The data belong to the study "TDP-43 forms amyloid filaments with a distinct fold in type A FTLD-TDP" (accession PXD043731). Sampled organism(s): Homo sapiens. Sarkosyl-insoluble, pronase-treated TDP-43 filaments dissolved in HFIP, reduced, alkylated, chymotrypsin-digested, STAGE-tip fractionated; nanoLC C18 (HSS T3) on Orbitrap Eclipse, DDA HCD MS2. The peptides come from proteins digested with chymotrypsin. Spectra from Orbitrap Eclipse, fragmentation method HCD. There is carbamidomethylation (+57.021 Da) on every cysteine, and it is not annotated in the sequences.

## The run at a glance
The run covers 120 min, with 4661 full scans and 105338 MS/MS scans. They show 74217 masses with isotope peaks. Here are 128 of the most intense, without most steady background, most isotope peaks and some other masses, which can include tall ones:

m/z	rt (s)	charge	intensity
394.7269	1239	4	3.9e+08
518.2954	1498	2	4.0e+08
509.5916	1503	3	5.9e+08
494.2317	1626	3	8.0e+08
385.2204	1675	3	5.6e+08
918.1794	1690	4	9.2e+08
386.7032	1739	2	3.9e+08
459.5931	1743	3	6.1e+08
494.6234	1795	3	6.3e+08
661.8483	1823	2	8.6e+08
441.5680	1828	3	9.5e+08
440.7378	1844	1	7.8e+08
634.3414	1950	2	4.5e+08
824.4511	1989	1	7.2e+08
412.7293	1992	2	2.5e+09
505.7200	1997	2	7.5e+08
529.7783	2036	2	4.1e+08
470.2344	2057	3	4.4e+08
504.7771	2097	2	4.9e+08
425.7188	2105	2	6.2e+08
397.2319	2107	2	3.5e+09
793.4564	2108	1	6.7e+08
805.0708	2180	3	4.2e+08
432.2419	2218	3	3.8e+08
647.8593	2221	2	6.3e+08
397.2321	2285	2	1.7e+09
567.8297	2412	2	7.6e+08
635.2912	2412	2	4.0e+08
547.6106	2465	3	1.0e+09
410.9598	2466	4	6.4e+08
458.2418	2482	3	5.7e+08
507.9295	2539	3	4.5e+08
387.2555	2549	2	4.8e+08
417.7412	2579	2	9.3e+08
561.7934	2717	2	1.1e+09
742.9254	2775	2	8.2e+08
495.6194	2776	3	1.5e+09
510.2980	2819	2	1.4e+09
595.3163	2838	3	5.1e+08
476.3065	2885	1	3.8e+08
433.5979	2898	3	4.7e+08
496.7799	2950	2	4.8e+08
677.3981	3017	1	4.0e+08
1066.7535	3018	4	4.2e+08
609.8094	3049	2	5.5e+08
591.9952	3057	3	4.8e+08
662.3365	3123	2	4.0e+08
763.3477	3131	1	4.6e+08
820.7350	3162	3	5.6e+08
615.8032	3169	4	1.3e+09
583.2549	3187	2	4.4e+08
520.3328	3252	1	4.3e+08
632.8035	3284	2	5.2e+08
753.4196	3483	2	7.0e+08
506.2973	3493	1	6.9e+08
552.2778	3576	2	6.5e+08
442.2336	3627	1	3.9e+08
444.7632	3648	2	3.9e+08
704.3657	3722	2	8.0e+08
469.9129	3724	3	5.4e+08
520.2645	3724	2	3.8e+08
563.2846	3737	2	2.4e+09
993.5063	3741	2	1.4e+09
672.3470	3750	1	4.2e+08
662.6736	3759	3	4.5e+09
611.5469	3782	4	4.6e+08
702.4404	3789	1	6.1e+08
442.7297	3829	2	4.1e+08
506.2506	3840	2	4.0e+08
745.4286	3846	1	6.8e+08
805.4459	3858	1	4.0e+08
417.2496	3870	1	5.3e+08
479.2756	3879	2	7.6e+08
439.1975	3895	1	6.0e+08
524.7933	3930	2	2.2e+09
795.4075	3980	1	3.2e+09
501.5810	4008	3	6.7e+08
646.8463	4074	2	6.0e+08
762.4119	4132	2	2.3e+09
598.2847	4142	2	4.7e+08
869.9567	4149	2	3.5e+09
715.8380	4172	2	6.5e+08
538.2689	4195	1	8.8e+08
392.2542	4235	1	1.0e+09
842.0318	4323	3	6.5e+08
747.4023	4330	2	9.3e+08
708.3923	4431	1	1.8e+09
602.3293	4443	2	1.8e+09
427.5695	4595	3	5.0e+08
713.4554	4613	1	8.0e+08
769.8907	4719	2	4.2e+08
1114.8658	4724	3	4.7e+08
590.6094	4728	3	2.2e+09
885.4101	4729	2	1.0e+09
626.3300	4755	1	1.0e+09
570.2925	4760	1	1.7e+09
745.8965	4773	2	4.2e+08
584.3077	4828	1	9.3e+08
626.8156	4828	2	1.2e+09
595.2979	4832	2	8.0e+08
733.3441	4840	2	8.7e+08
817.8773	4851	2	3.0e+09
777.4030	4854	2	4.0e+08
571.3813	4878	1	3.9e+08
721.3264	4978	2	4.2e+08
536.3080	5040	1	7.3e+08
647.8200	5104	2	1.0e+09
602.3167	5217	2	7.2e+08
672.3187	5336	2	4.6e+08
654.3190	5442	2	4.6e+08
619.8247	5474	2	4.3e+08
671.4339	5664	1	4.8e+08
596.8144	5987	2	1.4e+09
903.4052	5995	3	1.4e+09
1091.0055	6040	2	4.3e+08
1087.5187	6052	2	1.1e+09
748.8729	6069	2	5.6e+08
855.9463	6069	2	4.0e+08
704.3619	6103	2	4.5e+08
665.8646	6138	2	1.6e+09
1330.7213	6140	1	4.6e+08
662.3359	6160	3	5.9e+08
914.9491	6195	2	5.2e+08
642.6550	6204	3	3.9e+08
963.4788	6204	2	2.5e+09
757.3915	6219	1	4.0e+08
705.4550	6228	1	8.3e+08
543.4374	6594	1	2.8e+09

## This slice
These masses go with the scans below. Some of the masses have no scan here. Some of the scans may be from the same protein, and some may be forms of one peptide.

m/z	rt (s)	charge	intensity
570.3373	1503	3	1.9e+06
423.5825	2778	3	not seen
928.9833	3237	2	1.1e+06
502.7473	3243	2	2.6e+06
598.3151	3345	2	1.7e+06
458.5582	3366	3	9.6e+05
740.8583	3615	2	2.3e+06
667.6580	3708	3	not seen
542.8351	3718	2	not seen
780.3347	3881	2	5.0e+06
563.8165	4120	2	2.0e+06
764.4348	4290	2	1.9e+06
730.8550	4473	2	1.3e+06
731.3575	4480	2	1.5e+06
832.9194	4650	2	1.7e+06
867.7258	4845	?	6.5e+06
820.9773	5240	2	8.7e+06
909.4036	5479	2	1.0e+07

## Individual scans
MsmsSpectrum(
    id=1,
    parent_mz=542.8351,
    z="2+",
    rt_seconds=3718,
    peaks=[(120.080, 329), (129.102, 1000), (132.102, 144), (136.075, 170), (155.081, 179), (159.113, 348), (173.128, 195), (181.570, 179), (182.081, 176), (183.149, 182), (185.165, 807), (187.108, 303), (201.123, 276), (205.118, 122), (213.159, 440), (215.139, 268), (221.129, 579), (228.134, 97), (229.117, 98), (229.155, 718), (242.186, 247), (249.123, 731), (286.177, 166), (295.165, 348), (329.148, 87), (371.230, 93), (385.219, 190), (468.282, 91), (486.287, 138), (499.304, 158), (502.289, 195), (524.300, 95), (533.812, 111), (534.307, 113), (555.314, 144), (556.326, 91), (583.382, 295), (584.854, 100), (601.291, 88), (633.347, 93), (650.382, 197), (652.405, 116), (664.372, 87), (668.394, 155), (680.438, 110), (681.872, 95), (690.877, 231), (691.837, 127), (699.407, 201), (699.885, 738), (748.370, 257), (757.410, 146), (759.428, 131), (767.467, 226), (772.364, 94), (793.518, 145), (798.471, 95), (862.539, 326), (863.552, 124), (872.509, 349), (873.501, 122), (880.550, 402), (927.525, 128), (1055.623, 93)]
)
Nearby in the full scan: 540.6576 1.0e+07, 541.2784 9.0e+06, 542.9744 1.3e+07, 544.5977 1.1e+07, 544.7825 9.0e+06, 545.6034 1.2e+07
Assigned peaks:
  205.118 y_2
  502.289 y_5
  759.428 y_7
  872.509 y_8
  486.287 y_9^2
  213.159 b_2
  583.382 b_5
  680.438 b_6
  793.518 b_7
  880.550 b_8
  187.108 y_2-18
  862.539 b_8-18
  185.165 a_2
  371.230 int(LKE)
  468.282 int(LKEP)
Proposed peptide: IVLKEPISVS
Certainty: 99%

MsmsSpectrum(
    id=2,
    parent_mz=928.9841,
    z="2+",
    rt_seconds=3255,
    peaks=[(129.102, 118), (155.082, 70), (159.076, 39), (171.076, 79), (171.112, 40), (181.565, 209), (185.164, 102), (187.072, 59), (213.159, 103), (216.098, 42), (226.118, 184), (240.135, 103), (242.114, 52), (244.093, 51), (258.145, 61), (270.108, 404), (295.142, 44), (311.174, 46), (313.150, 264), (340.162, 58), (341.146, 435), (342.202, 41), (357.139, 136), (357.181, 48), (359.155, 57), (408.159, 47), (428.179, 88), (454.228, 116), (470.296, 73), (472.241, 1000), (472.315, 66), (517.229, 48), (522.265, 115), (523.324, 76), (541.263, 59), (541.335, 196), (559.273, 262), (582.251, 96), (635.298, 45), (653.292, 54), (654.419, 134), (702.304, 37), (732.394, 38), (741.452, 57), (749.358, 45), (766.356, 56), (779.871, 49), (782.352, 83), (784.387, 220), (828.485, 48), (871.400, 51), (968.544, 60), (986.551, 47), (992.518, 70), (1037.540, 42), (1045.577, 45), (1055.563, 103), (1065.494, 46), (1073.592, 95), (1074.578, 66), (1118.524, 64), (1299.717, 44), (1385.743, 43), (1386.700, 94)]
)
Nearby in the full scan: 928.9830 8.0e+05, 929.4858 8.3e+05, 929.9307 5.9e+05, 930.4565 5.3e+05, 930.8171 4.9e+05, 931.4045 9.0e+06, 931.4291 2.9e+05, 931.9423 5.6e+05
Assigned peaks:
  472.241 y_5
  559.273 y_6
  784.387 y_8
  213.159 b_2
  342.202 b_3
  470.296 b_4
  541.335 b_5
  654.419 b_6
  741.452 b_7
  828.485 b_8
  986.551 b_10
  1073.592 b_11
  1385.743 b_14
  357.181 y_4-18
  454.228 y_5-18
  541.263 y_6-18
  523.324 b_5-18
  968.544 b_10-18
  1055.563 b_11-18
  185.164 a_2
  155.082 int(PG)
  159.076 int(SA)
  187.072 int(DA)
  216.098 int(QS)
  226.118 int(PQ)
  240.135 int(EK-18)
  242.114 int(SPG)
  244.093 int(GDA)
  258.145 int(EK)
  270.108 int(PGD)
  295.142 int(SPQ-18)
  313.150 int(SPQ)
  341.146 int(PGDA)
  357.139 int(SPGD)
  582.251 int(PQSPGD)
Proposed peptide: LVEKAISSASSPQSPGDAL
Certainty: 99%

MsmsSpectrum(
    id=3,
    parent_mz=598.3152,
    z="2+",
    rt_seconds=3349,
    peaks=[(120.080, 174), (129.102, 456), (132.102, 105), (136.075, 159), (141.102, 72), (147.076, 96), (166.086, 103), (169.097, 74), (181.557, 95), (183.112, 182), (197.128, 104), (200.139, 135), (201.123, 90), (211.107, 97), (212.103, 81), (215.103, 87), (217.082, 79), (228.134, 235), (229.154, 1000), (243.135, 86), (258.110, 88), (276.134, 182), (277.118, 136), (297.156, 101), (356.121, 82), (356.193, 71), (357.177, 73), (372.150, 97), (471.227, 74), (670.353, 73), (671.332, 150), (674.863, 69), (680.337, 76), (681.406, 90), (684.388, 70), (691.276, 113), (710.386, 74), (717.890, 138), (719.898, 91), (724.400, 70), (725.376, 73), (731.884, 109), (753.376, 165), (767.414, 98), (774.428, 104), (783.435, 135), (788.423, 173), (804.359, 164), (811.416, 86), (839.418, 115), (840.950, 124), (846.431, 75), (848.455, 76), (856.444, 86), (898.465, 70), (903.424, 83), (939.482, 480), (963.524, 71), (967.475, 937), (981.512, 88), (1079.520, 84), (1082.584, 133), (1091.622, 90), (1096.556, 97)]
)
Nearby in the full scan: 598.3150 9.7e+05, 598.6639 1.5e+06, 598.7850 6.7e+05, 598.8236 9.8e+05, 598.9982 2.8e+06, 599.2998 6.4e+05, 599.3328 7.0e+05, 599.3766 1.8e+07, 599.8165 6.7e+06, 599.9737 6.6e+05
Assigned peaks:
  132.102 y_1
  229.154 y_2
  681.406 y_6
  1096.556 y_9
  215.103 b_2
  671.332 b_5
  839.418 b_7
  967.475 b_8
  1079.520 y_9-17
  811.416 a_7
  939.482 a_8
  297.156 int(PAQ)
Proposed peptide: VDNWRPAQPL
Certainty: 99%

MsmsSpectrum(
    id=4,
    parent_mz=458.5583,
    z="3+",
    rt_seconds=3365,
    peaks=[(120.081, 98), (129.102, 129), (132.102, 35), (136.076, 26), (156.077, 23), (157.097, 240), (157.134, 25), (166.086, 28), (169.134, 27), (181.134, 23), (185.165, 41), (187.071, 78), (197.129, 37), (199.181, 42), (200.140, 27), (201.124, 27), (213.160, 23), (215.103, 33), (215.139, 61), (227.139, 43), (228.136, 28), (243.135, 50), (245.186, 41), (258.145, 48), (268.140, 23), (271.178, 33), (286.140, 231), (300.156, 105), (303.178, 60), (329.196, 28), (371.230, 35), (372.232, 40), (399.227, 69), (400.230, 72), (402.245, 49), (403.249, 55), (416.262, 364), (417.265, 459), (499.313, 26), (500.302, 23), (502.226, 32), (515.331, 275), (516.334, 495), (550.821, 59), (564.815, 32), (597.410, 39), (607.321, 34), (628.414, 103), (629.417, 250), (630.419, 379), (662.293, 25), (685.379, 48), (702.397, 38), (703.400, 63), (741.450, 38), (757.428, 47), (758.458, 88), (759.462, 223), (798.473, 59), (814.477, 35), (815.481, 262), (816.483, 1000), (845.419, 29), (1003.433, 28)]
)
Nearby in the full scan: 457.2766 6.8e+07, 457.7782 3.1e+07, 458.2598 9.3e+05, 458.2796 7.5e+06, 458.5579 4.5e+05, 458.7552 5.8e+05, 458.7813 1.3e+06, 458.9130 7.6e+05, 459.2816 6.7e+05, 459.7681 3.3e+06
Assigned peaks: none made
Proposed peptide: no reliable match

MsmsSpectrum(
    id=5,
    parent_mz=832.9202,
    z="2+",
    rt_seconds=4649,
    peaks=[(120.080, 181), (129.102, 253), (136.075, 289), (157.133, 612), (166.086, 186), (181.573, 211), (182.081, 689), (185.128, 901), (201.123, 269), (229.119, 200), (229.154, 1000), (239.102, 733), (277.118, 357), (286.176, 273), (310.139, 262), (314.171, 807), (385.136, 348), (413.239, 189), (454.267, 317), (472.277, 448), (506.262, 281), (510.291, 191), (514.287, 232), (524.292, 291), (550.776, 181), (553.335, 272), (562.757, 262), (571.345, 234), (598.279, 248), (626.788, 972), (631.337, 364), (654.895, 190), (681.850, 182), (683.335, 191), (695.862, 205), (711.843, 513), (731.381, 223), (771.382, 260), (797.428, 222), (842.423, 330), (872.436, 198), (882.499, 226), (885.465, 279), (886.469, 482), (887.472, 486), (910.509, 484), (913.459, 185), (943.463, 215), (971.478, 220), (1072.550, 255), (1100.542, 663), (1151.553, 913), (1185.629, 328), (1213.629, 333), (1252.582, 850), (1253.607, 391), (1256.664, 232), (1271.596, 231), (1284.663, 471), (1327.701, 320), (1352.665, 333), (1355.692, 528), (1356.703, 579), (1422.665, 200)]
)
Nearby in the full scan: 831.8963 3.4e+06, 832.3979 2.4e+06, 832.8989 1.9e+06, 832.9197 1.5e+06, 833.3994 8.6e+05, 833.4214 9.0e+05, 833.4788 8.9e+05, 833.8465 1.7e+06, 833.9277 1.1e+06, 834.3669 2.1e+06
Assigned peaks:
  182.081 y_1
  239.102 y_2
  310.139 y_3
  1151.553 y_11
  185.128 b_2
  314.171 b_3
  413.239 b_4
  514.287 b_5
  1100.542 b_10
  550.776 b_10^2
  1213.629 b_11
  1284.663 b_12
  1355.692 b_13
  157.133 a_2
  286.176 a_3
  1072.550 a_10
  1185.629 a_11
  1256.664 a_12
  1327.701 a_13
  136.075 Imm-Y
  1356.703 b_13 M+1
Proposed peptide: ALEVTPDRSMIAAAGY
Certainty: 99%

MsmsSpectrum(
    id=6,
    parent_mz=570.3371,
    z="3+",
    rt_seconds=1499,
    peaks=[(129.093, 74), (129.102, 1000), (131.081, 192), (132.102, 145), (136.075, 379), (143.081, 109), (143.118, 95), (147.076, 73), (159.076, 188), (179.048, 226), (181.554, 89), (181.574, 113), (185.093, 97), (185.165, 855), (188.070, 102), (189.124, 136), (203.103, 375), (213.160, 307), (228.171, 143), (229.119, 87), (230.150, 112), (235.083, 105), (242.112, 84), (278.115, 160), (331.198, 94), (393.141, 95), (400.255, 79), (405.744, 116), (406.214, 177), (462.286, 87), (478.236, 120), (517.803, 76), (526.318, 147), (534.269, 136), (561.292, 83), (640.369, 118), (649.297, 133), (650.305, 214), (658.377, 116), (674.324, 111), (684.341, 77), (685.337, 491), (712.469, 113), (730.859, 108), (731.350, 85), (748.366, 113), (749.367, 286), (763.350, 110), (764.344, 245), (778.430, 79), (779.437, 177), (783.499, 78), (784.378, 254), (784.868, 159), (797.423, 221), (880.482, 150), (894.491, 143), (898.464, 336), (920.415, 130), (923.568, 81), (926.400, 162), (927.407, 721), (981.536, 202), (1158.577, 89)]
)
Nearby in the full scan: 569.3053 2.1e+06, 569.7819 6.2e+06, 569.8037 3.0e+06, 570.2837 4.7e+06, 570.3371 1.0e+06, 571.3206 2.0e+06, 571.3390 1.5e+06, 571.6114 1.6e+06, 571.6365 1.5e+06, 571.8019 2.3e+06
Assigned peaks:
  203.103 y_2
  331.198 y_3
  658.377 y_6
  129.102 b_2^2
  405.744 b_7^2
  923.568 b_8
  462.286 b_8^2
  526.318 b_9^2
  640.369 b_11^2
  185.093 y_2-18
  517.803 b_9-17^2
Proposed peptide: KKKVNPDLQVEVKPS
Certainty: 99%

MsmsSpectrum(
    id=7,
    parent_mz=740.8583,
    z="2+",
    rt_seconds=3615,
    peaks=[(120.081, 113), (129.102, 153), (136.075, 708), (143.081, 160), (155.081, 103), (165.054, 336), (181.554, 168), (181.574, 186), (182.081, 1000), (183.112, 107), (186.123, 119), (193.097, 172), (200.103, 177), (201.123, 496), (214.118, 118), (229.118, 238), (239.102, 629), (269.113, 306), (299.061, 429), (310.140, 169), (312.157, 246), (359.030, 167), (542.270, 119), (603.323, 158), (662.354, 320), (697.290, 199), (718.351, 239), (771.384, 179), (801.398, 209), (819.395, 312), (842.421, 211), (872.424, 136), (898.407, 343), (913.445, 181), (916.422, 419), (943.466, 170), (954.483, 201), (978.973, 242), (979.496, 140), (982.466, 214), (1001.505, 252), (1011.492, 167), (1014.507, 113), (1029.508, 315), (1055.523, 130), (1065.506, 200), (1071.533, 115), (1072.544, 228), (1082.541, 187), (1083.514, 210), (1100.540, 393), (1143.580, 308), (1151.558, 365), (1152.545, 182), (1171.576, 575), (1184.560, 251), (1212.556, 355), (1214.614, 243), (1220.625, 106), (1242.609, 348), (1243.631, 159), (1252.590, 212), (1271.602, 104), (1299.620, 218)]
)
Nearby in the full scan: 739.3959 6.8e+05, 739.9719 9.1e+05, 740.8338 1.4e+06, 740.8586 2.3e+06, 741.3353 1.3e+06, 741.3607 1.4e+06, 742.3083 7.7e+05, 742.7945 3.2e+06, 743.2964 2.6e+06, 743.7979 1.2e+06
Relative to scan 5, this peptide measures about 184.12 Da lighter. Recurring here: that scan's y_1, y_2, y_3 and y_11. Shifted by that mass: scan 5's b_4 to 229.118 (b_2 here), b_10 to 916.422 (b_8 here), b_11 to 1029.508 (b_9 here), b_12 to 1100.540 (b_10 here), b_13 to 1171.576 (b_11 here).
Assigned peaks:
  182.081 y_1
  239.102 y_2
  310.140 y_3
  1151.558 y_11
  1252.590 y_12
  229.118 b_2
  916.422 b_8
  1029.508 b_9
  1100.540 b_10
  1171.576 b_11
  1242.609 b_12
  1299.620 b_13
  312.157 b_3-18
  898.407 b_8-18
  1011.492 b_9-18
  1082.541 b_10-18
  1083.514 b_10-17
  542.270 b_10-17^2
  201.123 a_2
  1001.505 a_9
  1072.544 a_10
  1143.580 a_11
  1214.614 a_12
  143.081 int(AA)
  200.103 int(AAG)
  214.118 int(AAA)
  136.075 Imm-Y
Proposed peptide: EVTPDRSMIAAAGY
Certainty: 99%
Looks chimeric with: LRFADDTYTESY (2+, m/z 740.83): y_2 269.113, b_5 603.323, b_6 718.351, b_7 819.395, b_8 982.466, b_10 1212.556

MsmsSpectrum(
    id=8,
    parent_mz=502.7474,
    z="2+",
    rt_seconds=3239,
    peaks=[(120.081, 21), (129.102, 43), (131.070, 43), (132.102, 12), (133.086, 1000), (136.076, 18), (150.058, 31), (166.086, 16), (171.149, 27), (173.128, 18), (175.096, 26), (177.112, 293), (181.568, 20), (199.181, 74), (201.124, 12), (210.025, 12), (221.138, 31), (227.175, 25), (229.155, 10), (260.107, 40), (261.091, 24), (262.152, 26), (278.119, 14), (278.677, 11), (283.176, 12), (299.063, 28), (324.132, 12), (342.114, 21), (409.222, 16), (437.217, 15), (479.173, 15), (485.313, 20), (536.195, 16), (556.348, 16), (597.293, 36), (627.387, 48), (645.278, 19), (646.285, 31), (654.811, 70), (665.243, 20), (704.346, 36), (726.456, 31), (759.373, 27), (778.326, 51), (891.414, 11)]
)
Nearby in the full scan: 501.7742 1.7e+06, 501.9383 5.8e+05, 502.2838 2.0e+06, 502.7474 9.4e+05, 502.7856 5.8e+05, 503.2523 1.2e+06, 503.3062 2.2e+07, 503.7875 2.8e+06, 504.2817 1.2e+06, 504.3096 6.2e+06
Assigned peaks:
  342.114 y_2
  479.173 y_3
  536.195 y_4
  665.243 y_5
  778.326 y_6
  891.414 y_7
  227.175 b_2
  199.181 a_2
  136.076 Imm-Y
Proposed peptide: LLLEGHCY
Certainty: 90%

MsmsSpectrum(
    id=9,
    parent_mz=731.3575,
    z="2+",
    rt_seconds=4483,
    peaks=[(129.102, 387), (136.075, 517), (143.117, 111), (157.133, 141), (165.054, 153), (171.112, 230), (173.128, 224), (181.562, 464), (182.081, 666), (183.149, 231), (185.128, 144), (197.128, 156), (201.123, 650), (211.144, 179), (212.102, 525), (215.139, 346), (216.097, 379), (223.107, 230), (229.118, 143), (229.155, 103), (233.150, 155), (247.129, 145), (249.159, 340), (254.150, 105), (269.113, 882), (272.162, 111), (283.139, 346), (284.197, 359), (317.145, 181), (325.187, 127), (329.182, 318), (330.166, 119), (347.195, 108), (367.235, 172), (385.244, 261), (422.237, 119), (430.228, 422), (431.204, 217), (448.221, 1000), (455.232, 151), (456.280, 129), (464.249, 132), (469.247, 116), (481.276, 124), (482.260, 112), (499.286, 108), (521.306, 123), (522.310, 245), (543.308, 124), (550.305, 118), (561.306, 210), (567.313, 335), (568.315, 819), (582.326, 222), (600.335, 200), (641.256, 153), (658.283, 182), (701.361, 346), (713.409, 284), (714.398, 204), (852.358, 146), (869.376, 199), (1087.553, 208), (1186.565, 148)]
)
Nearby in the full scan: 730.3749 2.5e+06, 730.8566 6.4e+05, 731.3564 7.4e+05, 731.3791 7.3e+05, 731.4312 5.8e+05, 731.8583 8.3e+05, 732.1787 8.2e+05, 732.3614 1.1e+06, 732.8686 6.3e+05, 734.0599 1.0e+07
Assigned peaks:
  182.081 y_1
  269.113 y_2
  229.118 b_2
  658.283 b_6
  869.376 b_8
  641.256 b_6-17
  852.358 b_8-17
  201.123 a_2
  325.187 int(NPI)
  422.237 int(PNPI)
  136.075 Imm-Y
Proposed peptide: DLNSNNPNPIISY isolated at M+1
Certainty: 90%

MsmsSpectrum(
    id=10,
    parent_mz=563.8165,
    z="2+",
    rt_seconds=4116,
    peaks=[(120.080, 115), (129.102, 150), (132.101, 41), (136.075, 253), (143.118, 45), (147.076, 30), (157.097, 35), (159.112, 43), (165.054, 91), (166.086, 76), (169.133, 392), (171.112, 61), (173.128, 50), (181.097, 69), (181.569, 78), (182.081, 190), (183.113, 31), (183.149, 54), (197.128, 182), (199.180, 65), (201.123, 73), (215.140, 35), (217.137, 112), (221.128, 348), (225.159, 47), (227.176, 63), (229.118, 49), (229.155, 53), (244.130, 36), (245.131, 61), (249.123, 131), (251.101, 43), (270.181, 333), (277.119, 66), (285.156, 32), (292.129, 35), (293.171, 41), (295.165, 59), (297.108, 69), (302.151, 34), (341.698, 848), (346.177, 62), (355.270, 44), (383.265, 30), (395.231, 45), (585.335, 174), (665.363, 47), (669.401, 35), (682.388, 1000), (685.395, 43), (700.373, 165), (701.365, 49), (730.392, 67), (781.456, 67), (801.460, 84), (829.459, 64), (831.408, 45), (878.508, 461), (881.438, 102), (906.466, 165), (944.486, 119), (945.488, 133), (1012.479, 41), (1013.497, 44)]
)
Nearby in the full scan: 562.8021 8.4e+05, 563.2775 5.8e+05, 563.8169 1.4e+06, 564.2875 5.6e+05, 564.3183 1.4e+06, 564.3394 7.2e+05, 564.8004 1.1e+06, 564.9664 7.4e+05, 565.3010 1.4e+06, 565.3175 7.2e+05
Assigned peaks:
  132.101 y_1
  585.335 y_5
  293.171 y_5^2
  682.388 y_6
  341.698 y_6^2
  781.456 y_7
  878.508 y_8
  249.123 b_2
  346.177 b_3
  665.363 y_6-17
  221.128 a_2
  169.133 int(PV-28)
  197.128 int(PV)
  245.131 int(FP)
  120.080 Imm-F
Proposed peptide: TFPVPPERAL
Certainty: 99%

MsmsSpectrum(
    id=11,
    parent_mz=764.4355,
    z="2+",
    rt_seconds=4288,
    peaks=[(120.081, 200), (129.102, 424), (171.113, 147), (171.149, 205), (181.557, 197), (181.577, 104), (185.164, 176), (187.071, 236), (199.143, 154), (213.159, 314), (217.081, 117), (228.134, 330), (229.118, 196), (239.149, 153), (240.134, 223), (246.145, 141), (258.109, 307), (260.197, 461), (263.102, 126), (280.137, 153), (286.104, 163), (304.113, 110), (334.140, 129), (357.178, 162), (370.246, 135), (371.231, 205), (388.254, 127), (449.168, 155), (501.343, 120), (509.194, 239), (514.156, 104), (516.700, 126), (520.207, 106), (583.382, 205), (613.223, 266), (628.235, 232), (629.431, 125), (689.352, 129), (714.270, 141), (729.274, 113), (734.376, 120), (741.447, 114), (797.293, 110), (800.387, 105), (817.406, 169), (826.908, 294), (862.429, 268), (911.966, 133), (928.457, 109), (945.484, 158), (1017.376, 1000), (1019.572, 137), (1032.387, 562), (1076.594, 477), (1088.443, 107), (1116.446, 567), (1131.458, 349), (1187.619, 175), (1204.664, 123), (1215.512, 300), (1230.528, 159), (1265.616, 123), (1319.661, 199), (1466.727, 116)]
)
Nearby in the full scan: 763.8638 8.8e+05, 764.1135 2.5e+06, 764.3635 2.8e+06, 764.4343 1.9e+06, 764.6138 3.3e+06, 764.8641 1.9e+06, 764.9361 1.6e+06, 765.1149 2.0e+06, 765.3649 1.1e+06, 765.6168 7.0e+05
Compared with scan 1, this peptide measures about 443.20 Da heavier. Shared peaks include scan 1's b_2 and b_5. Moved by the same mass: scan 1's y_5 to 945.484 (y_9 here).
Assigned peaks:
  246.145 y_2
  945.484 y_9
  213.159 b_2
  583.382 b_5
  228.134 y_2-18
  229.118 y_2-17
  357.178 y_3-18
  928.457 y_9-17
  388.254 b_7-18^2
  185.164 a_2
Proposed peptide: IVLKEPISVSSEQV
Certainty: 60%

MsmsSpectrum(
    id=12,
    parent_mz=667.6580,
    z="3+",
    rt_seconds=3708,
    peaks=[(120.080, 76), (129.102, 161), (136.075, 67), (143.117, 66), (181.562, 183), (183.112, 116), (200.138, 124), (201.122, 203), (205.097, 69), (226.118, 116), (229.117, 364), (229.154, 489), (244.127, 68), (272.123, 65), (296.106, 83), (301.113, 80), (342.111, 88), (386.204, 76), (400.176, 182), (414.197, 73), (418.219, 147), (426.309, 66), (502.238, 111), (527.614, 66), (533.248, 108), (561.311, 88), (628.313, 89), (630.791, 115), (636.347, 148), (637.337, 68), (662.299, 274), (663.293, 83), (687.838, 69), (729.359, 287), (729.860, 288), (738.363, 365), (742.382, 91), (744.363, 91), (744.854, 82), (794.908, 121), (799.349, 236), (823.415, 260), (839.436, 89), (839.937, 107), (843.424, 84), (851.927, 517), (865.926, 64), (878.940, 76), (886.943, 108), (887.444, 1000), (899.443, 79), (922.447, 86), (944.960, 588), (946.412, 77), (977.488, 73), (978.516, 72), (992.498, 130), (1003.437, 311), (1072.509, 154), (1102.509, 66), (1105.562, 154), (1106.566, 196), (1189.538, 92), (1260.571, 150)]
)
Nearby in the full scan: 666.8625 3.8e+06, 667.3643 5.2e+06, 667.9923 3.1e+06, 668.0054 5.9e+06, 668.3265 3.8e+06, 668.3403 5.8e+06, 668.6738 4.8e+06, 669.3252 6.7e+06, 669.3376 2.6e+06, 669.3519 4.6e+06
Assigned peaks:
  205.097 y_1
  418.219 y_3
  533.248 y_4
  662.299 y_5
  799.349 y_6
  400.176 y_6^2
  946.412 y_7
  1003.437 y_8
  1102.509 y_9
  1189.538 y_10
  1260.571 y_11
  630.791 y_11^2
  744.363 y_13^2
  272.123 b_3
  628.313 b_6
  899.443 b_9
  244.127 a_3
  386.204 int(NIAS)
  120.080 Imm-F
Proposed peptide: DGVNKNIASVGFHEDGRW
Certainty: 99%

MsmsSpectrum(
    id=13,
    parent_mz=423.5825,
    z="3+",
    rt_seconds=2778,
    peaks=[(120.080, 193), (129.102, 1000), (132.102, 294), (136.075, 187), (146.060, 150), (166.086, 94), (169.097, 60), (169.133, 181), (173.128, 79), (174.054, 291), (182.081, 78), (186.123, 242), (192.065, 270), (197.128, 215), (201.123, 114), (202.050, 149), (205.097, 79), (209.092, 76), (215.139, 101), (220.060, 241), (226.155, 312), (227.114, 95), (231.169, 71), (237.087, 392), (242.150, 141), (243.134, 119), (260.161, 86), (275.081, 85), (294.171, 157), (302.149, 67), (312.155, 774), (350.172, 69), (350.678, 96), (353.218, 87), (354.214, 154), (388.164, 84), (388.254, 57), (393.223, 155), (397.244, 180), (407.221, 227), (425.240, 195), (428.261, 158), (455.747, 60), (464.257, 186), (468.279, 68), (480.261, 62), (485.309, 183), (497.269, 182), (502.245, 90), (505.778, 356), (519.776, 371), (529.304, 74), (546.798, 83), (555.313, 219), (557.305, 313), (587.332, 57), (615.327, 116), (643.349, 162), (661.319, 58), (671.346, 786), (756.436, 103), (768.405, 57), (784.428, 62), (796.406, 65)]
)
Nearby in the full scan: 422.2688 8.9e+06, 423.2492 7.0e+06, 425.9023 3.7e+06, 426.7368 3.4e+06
Assigned peaks:
  132.102 y_1
  260.161 y_2
  388.254 y_3
  485.309 y_4
  428.261 b_4
  557.305 b_5
  671.346 b_6
  784.428 b_7
  242.150 y_2-18
  243.134 y_2-17
  468.279 y_4-17
  227.114 b_2-17
  643.349 a_6
  756.436 a_7
Proposed peptide: SRIAENLPKQL
Certainty: 99%

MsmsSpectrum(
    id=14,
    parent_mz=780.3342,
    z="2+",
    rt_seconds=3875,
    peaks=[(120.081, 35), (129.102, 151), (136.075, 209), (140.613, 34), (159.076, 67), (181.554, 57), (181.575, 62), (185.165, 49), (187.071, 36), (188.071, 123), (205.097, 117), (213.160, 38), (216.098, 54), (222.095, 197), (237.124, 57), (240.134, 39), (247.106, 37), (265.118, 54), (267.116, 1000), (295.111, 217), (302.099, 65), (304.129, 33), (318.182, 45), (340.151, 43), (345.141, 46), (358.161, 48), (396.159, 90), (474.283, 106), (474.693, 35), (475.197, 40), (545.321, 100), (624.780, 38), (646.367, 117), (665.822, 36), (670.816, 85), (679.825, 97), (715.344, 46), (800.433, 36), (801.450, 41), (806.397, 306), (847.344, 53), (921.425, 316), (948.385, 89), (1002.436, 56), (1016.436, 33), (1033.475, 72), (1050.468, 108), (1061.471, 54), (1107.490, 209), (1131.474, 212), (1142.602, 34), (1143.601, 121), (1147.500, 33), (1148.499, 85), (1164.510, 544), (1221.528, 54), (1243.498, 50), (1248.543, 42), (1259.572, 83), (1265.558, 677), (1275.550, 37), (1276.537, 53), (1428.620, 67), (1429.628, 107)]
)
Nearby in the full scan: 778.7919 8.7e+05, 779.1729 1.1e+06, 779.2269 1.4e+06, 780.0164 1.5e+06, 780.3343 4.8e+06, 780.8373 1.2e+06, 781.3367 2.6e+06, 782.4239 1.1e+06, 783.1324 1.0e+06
Assigned peaks:
  205.097 y_1
  318.182 y_2
  474.283 y_3
  545.321 y_4
  646.367 y_5
  806.397 y_6
  921.425 y_7
  1050.468 y_8
  1107.490 y_9
  1164.510 y_10
  1265.558 y_11
  1428.620 y_12
  295.111 b_2
  396.159 b_3
  1248.543 y_11-17
  267.116 a_2
  159.076 int(TG)
  187.071 int(GE)
  216.098 int(TGG)
  237.124 int(YT-28)
  247.106 int(YT-18)
  265.118 int(YT)
  302.099 int(GED)
  345.141 int(TGGE)
  136.075 Imm-Y
  1429.628 y_12 M+1
Proposed peptide: MYTGGEDCTARIW
Certainty: 99%

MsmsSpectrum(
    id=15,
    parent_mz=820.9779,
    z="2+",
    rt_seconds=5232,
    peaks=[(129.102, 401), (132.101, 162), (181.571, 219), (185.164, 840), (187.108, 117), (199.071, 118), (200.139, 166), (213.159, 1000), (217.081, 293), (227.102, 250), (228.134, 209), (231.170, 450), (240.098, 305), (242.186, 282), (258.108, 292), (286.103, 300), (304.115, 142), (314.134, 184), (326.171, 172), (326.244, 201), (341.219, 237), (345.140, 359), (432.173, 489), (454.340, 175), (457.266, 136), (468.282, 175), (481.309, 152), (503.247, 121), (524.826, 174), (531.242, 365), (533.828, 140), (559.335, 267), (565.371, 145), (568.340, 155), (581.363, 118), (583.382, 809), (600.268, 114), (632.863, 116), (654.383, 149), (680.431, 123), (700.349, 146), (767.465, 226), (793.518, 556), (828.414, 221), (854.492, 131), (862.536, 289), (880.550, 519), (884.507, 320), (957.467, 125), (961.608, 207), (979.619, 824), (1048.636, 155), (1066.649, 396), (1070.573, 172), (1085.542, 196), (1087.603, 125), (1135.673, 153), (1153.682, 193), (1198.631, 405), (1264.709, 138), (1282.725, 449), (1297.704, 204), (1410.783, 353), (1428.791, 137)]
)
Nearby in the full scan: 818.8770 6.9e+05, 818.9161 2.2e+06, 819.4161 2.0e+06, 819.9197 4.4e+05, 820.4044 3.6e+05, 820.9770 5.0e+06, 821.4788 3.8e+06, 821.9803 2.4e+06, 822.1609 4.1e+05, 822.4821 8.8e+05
Relative to scan 1, the neutral mass is about 556.29 Da heavier. Shared peaks include scan 1's b_2, b_5, b_6, b_7 and b_8. Moved by the same mass: scan 1's y_8 to 1428.791 (y_13 here).
Assigned peaks:
  132.101 y_1
  231.170 y_2
  1428.791 y_13
  213.159 b_2
  326.244 b_3
  454.340 b_4
  583.382 b_5
  680.431 b_6
  793.518 b_7
  880.550 b_8
  979.619 b_9
  1066.649 b_10
  533.828 b_10^2
  1153.682 b_11
  1282.725 b_12
  1410.783 b_13
  341.219 y_3-18
  1297.704 y_12-18
  565.371 b_5-18
  862.536 b_8-18
  961.608 b_9-18
  481.309 b_9-18^2
  1048.636 b_10-18
  524.826 b_10-18^2
  1135.673 b_11-18
  568.340 b_11-18^2
  1264.709 b_12-18
  632.863 b_12-18^2
  185.164 a_2
  187.108 int(SV)
  199.071 int(SE-18)
  200.139 int(QV-28)
  217.081 int(SE)
  227.102 int(EP)
  228.134 int(QV)
  240.098 int(EQ-18)
  242.186 int(LK)
  258.108 int(EQ)
  286.103 int(SSE-18)
  304.115 int(SSE)
  345.140 int(SEQ)
  432.173 int(SSEQ)
  468.282 int(LKEP)
Proposed peptide: IVLKEPISVSSEQVL
Certainty: 99%

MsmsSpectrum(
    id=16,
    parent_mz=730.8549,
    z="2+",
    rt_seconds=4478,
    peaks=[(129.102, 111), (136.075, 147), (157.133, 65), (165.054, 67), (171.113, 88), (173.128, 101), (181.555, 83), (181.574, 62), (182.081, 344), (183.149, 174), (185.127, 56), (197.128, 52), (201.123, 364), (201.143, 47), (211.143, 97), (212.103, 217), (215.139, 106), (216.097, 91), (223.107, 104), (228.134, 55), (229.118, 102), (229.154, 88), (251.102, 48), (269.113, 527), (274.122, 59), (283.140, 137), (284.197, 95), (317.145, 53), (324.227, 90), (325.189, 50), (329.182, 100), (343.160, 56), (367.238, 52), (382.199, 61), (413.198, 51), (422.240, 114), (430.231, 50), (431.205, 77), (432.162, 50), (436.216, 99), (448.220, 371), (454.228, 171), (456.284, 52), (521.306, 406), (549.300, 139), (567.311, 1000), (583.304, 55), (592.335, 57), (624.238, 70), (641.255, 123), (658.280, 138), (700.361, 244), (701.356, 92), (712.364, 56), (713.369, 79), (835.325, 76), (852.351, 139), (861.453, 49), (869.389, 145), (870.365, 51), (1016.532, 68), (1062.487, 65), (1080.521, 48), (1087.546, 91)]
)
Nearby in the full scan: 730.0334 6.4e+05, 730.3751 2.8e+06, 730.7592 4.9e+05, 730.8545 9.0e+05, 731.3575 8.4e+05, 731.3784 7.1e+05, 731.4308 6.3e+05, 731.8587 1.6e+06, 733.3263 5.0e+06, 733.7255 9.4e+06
Assigned peaks:
  182.081 y_1
  269.113 y_2
  382.199 y_3
  592.335 y_5
  229.118 b_2
  343.160 b_3
  658.280 b_6
  869.389 b_8
  251.102 y_2-18
  641.255 b_6-17
  852.351 b_8-17
  1062.487 b_10-17
  201.123 a_2
  324.227 int(PII)
  325.189 int(NPI)
  422.240 int(PNPI)
  136.075 Imm-Y
Proposed peptide: DLNSNNPNPIISY
Certainty: 99%

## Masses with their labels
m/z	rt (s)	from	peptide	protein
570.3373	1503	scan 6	KKKVNPDLQVEVKPS	ZFR
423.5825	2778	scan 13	SRIAENLPKQL	ZFR
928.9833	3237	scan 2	LVEKAISSASSPQSPGDAL	ZFR
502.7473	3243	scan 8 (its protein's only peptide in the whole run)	LLLEGHCY	UGGT1 (rests on one peptide)
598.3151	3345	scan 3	VDNWRPAQPL	CA2
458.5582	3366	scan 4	not assigned	-
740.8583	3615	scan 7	EVTPDRSMIAAAGY	MLST8
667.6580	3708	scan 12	DGVNKNIASVGFHEDGRW	MLST8
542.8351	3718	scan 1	IVLKEPISVS	CA2
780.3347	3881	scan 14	MYTGGEDCTARIW	MLST8
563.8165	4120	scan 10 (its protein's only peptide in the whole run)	TFPVPPERAL	PITPNM1 (rests on one peptide)
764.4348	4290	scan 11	IVLKEPISVSSEQV (uncertain)	CA2, if the peptide is right
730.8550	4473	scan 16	DLNSNNPNPIISY	MLST8
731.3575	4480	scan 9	DLNSNNPNPIISY isolated at M+1	MLST8
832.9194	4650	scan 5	ALEVTPDRSMIAAAGY	MLST8
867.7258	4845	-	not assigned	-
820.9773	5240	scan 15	IVLKEPISVSSEQVL	CA2
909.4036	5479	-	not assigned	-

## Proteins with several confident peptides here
- Scans 1, 3 and 15: 3 peptides of Carbonic anhydrase 2 (CA2, P00918). These scans cover residues 209-223 and 241-250 of its 260 residues. Scan 11 may belong here too.
- Scans 2, 6 and 13: 3 peptides of Zinc finger RNA-binding protein (ZFR, Q96KR1). These scans cover residues 611-625, 822-832 and 950-968 of its 1074 residues.
- Scans 5, 7, 9, 12, 14 and 16: 5 peptides of Target of rapamycin complex subunit LST8 (MLST8, Q9BVC4). These scans cover residues 47-62 and 69-112 of its 326 residues.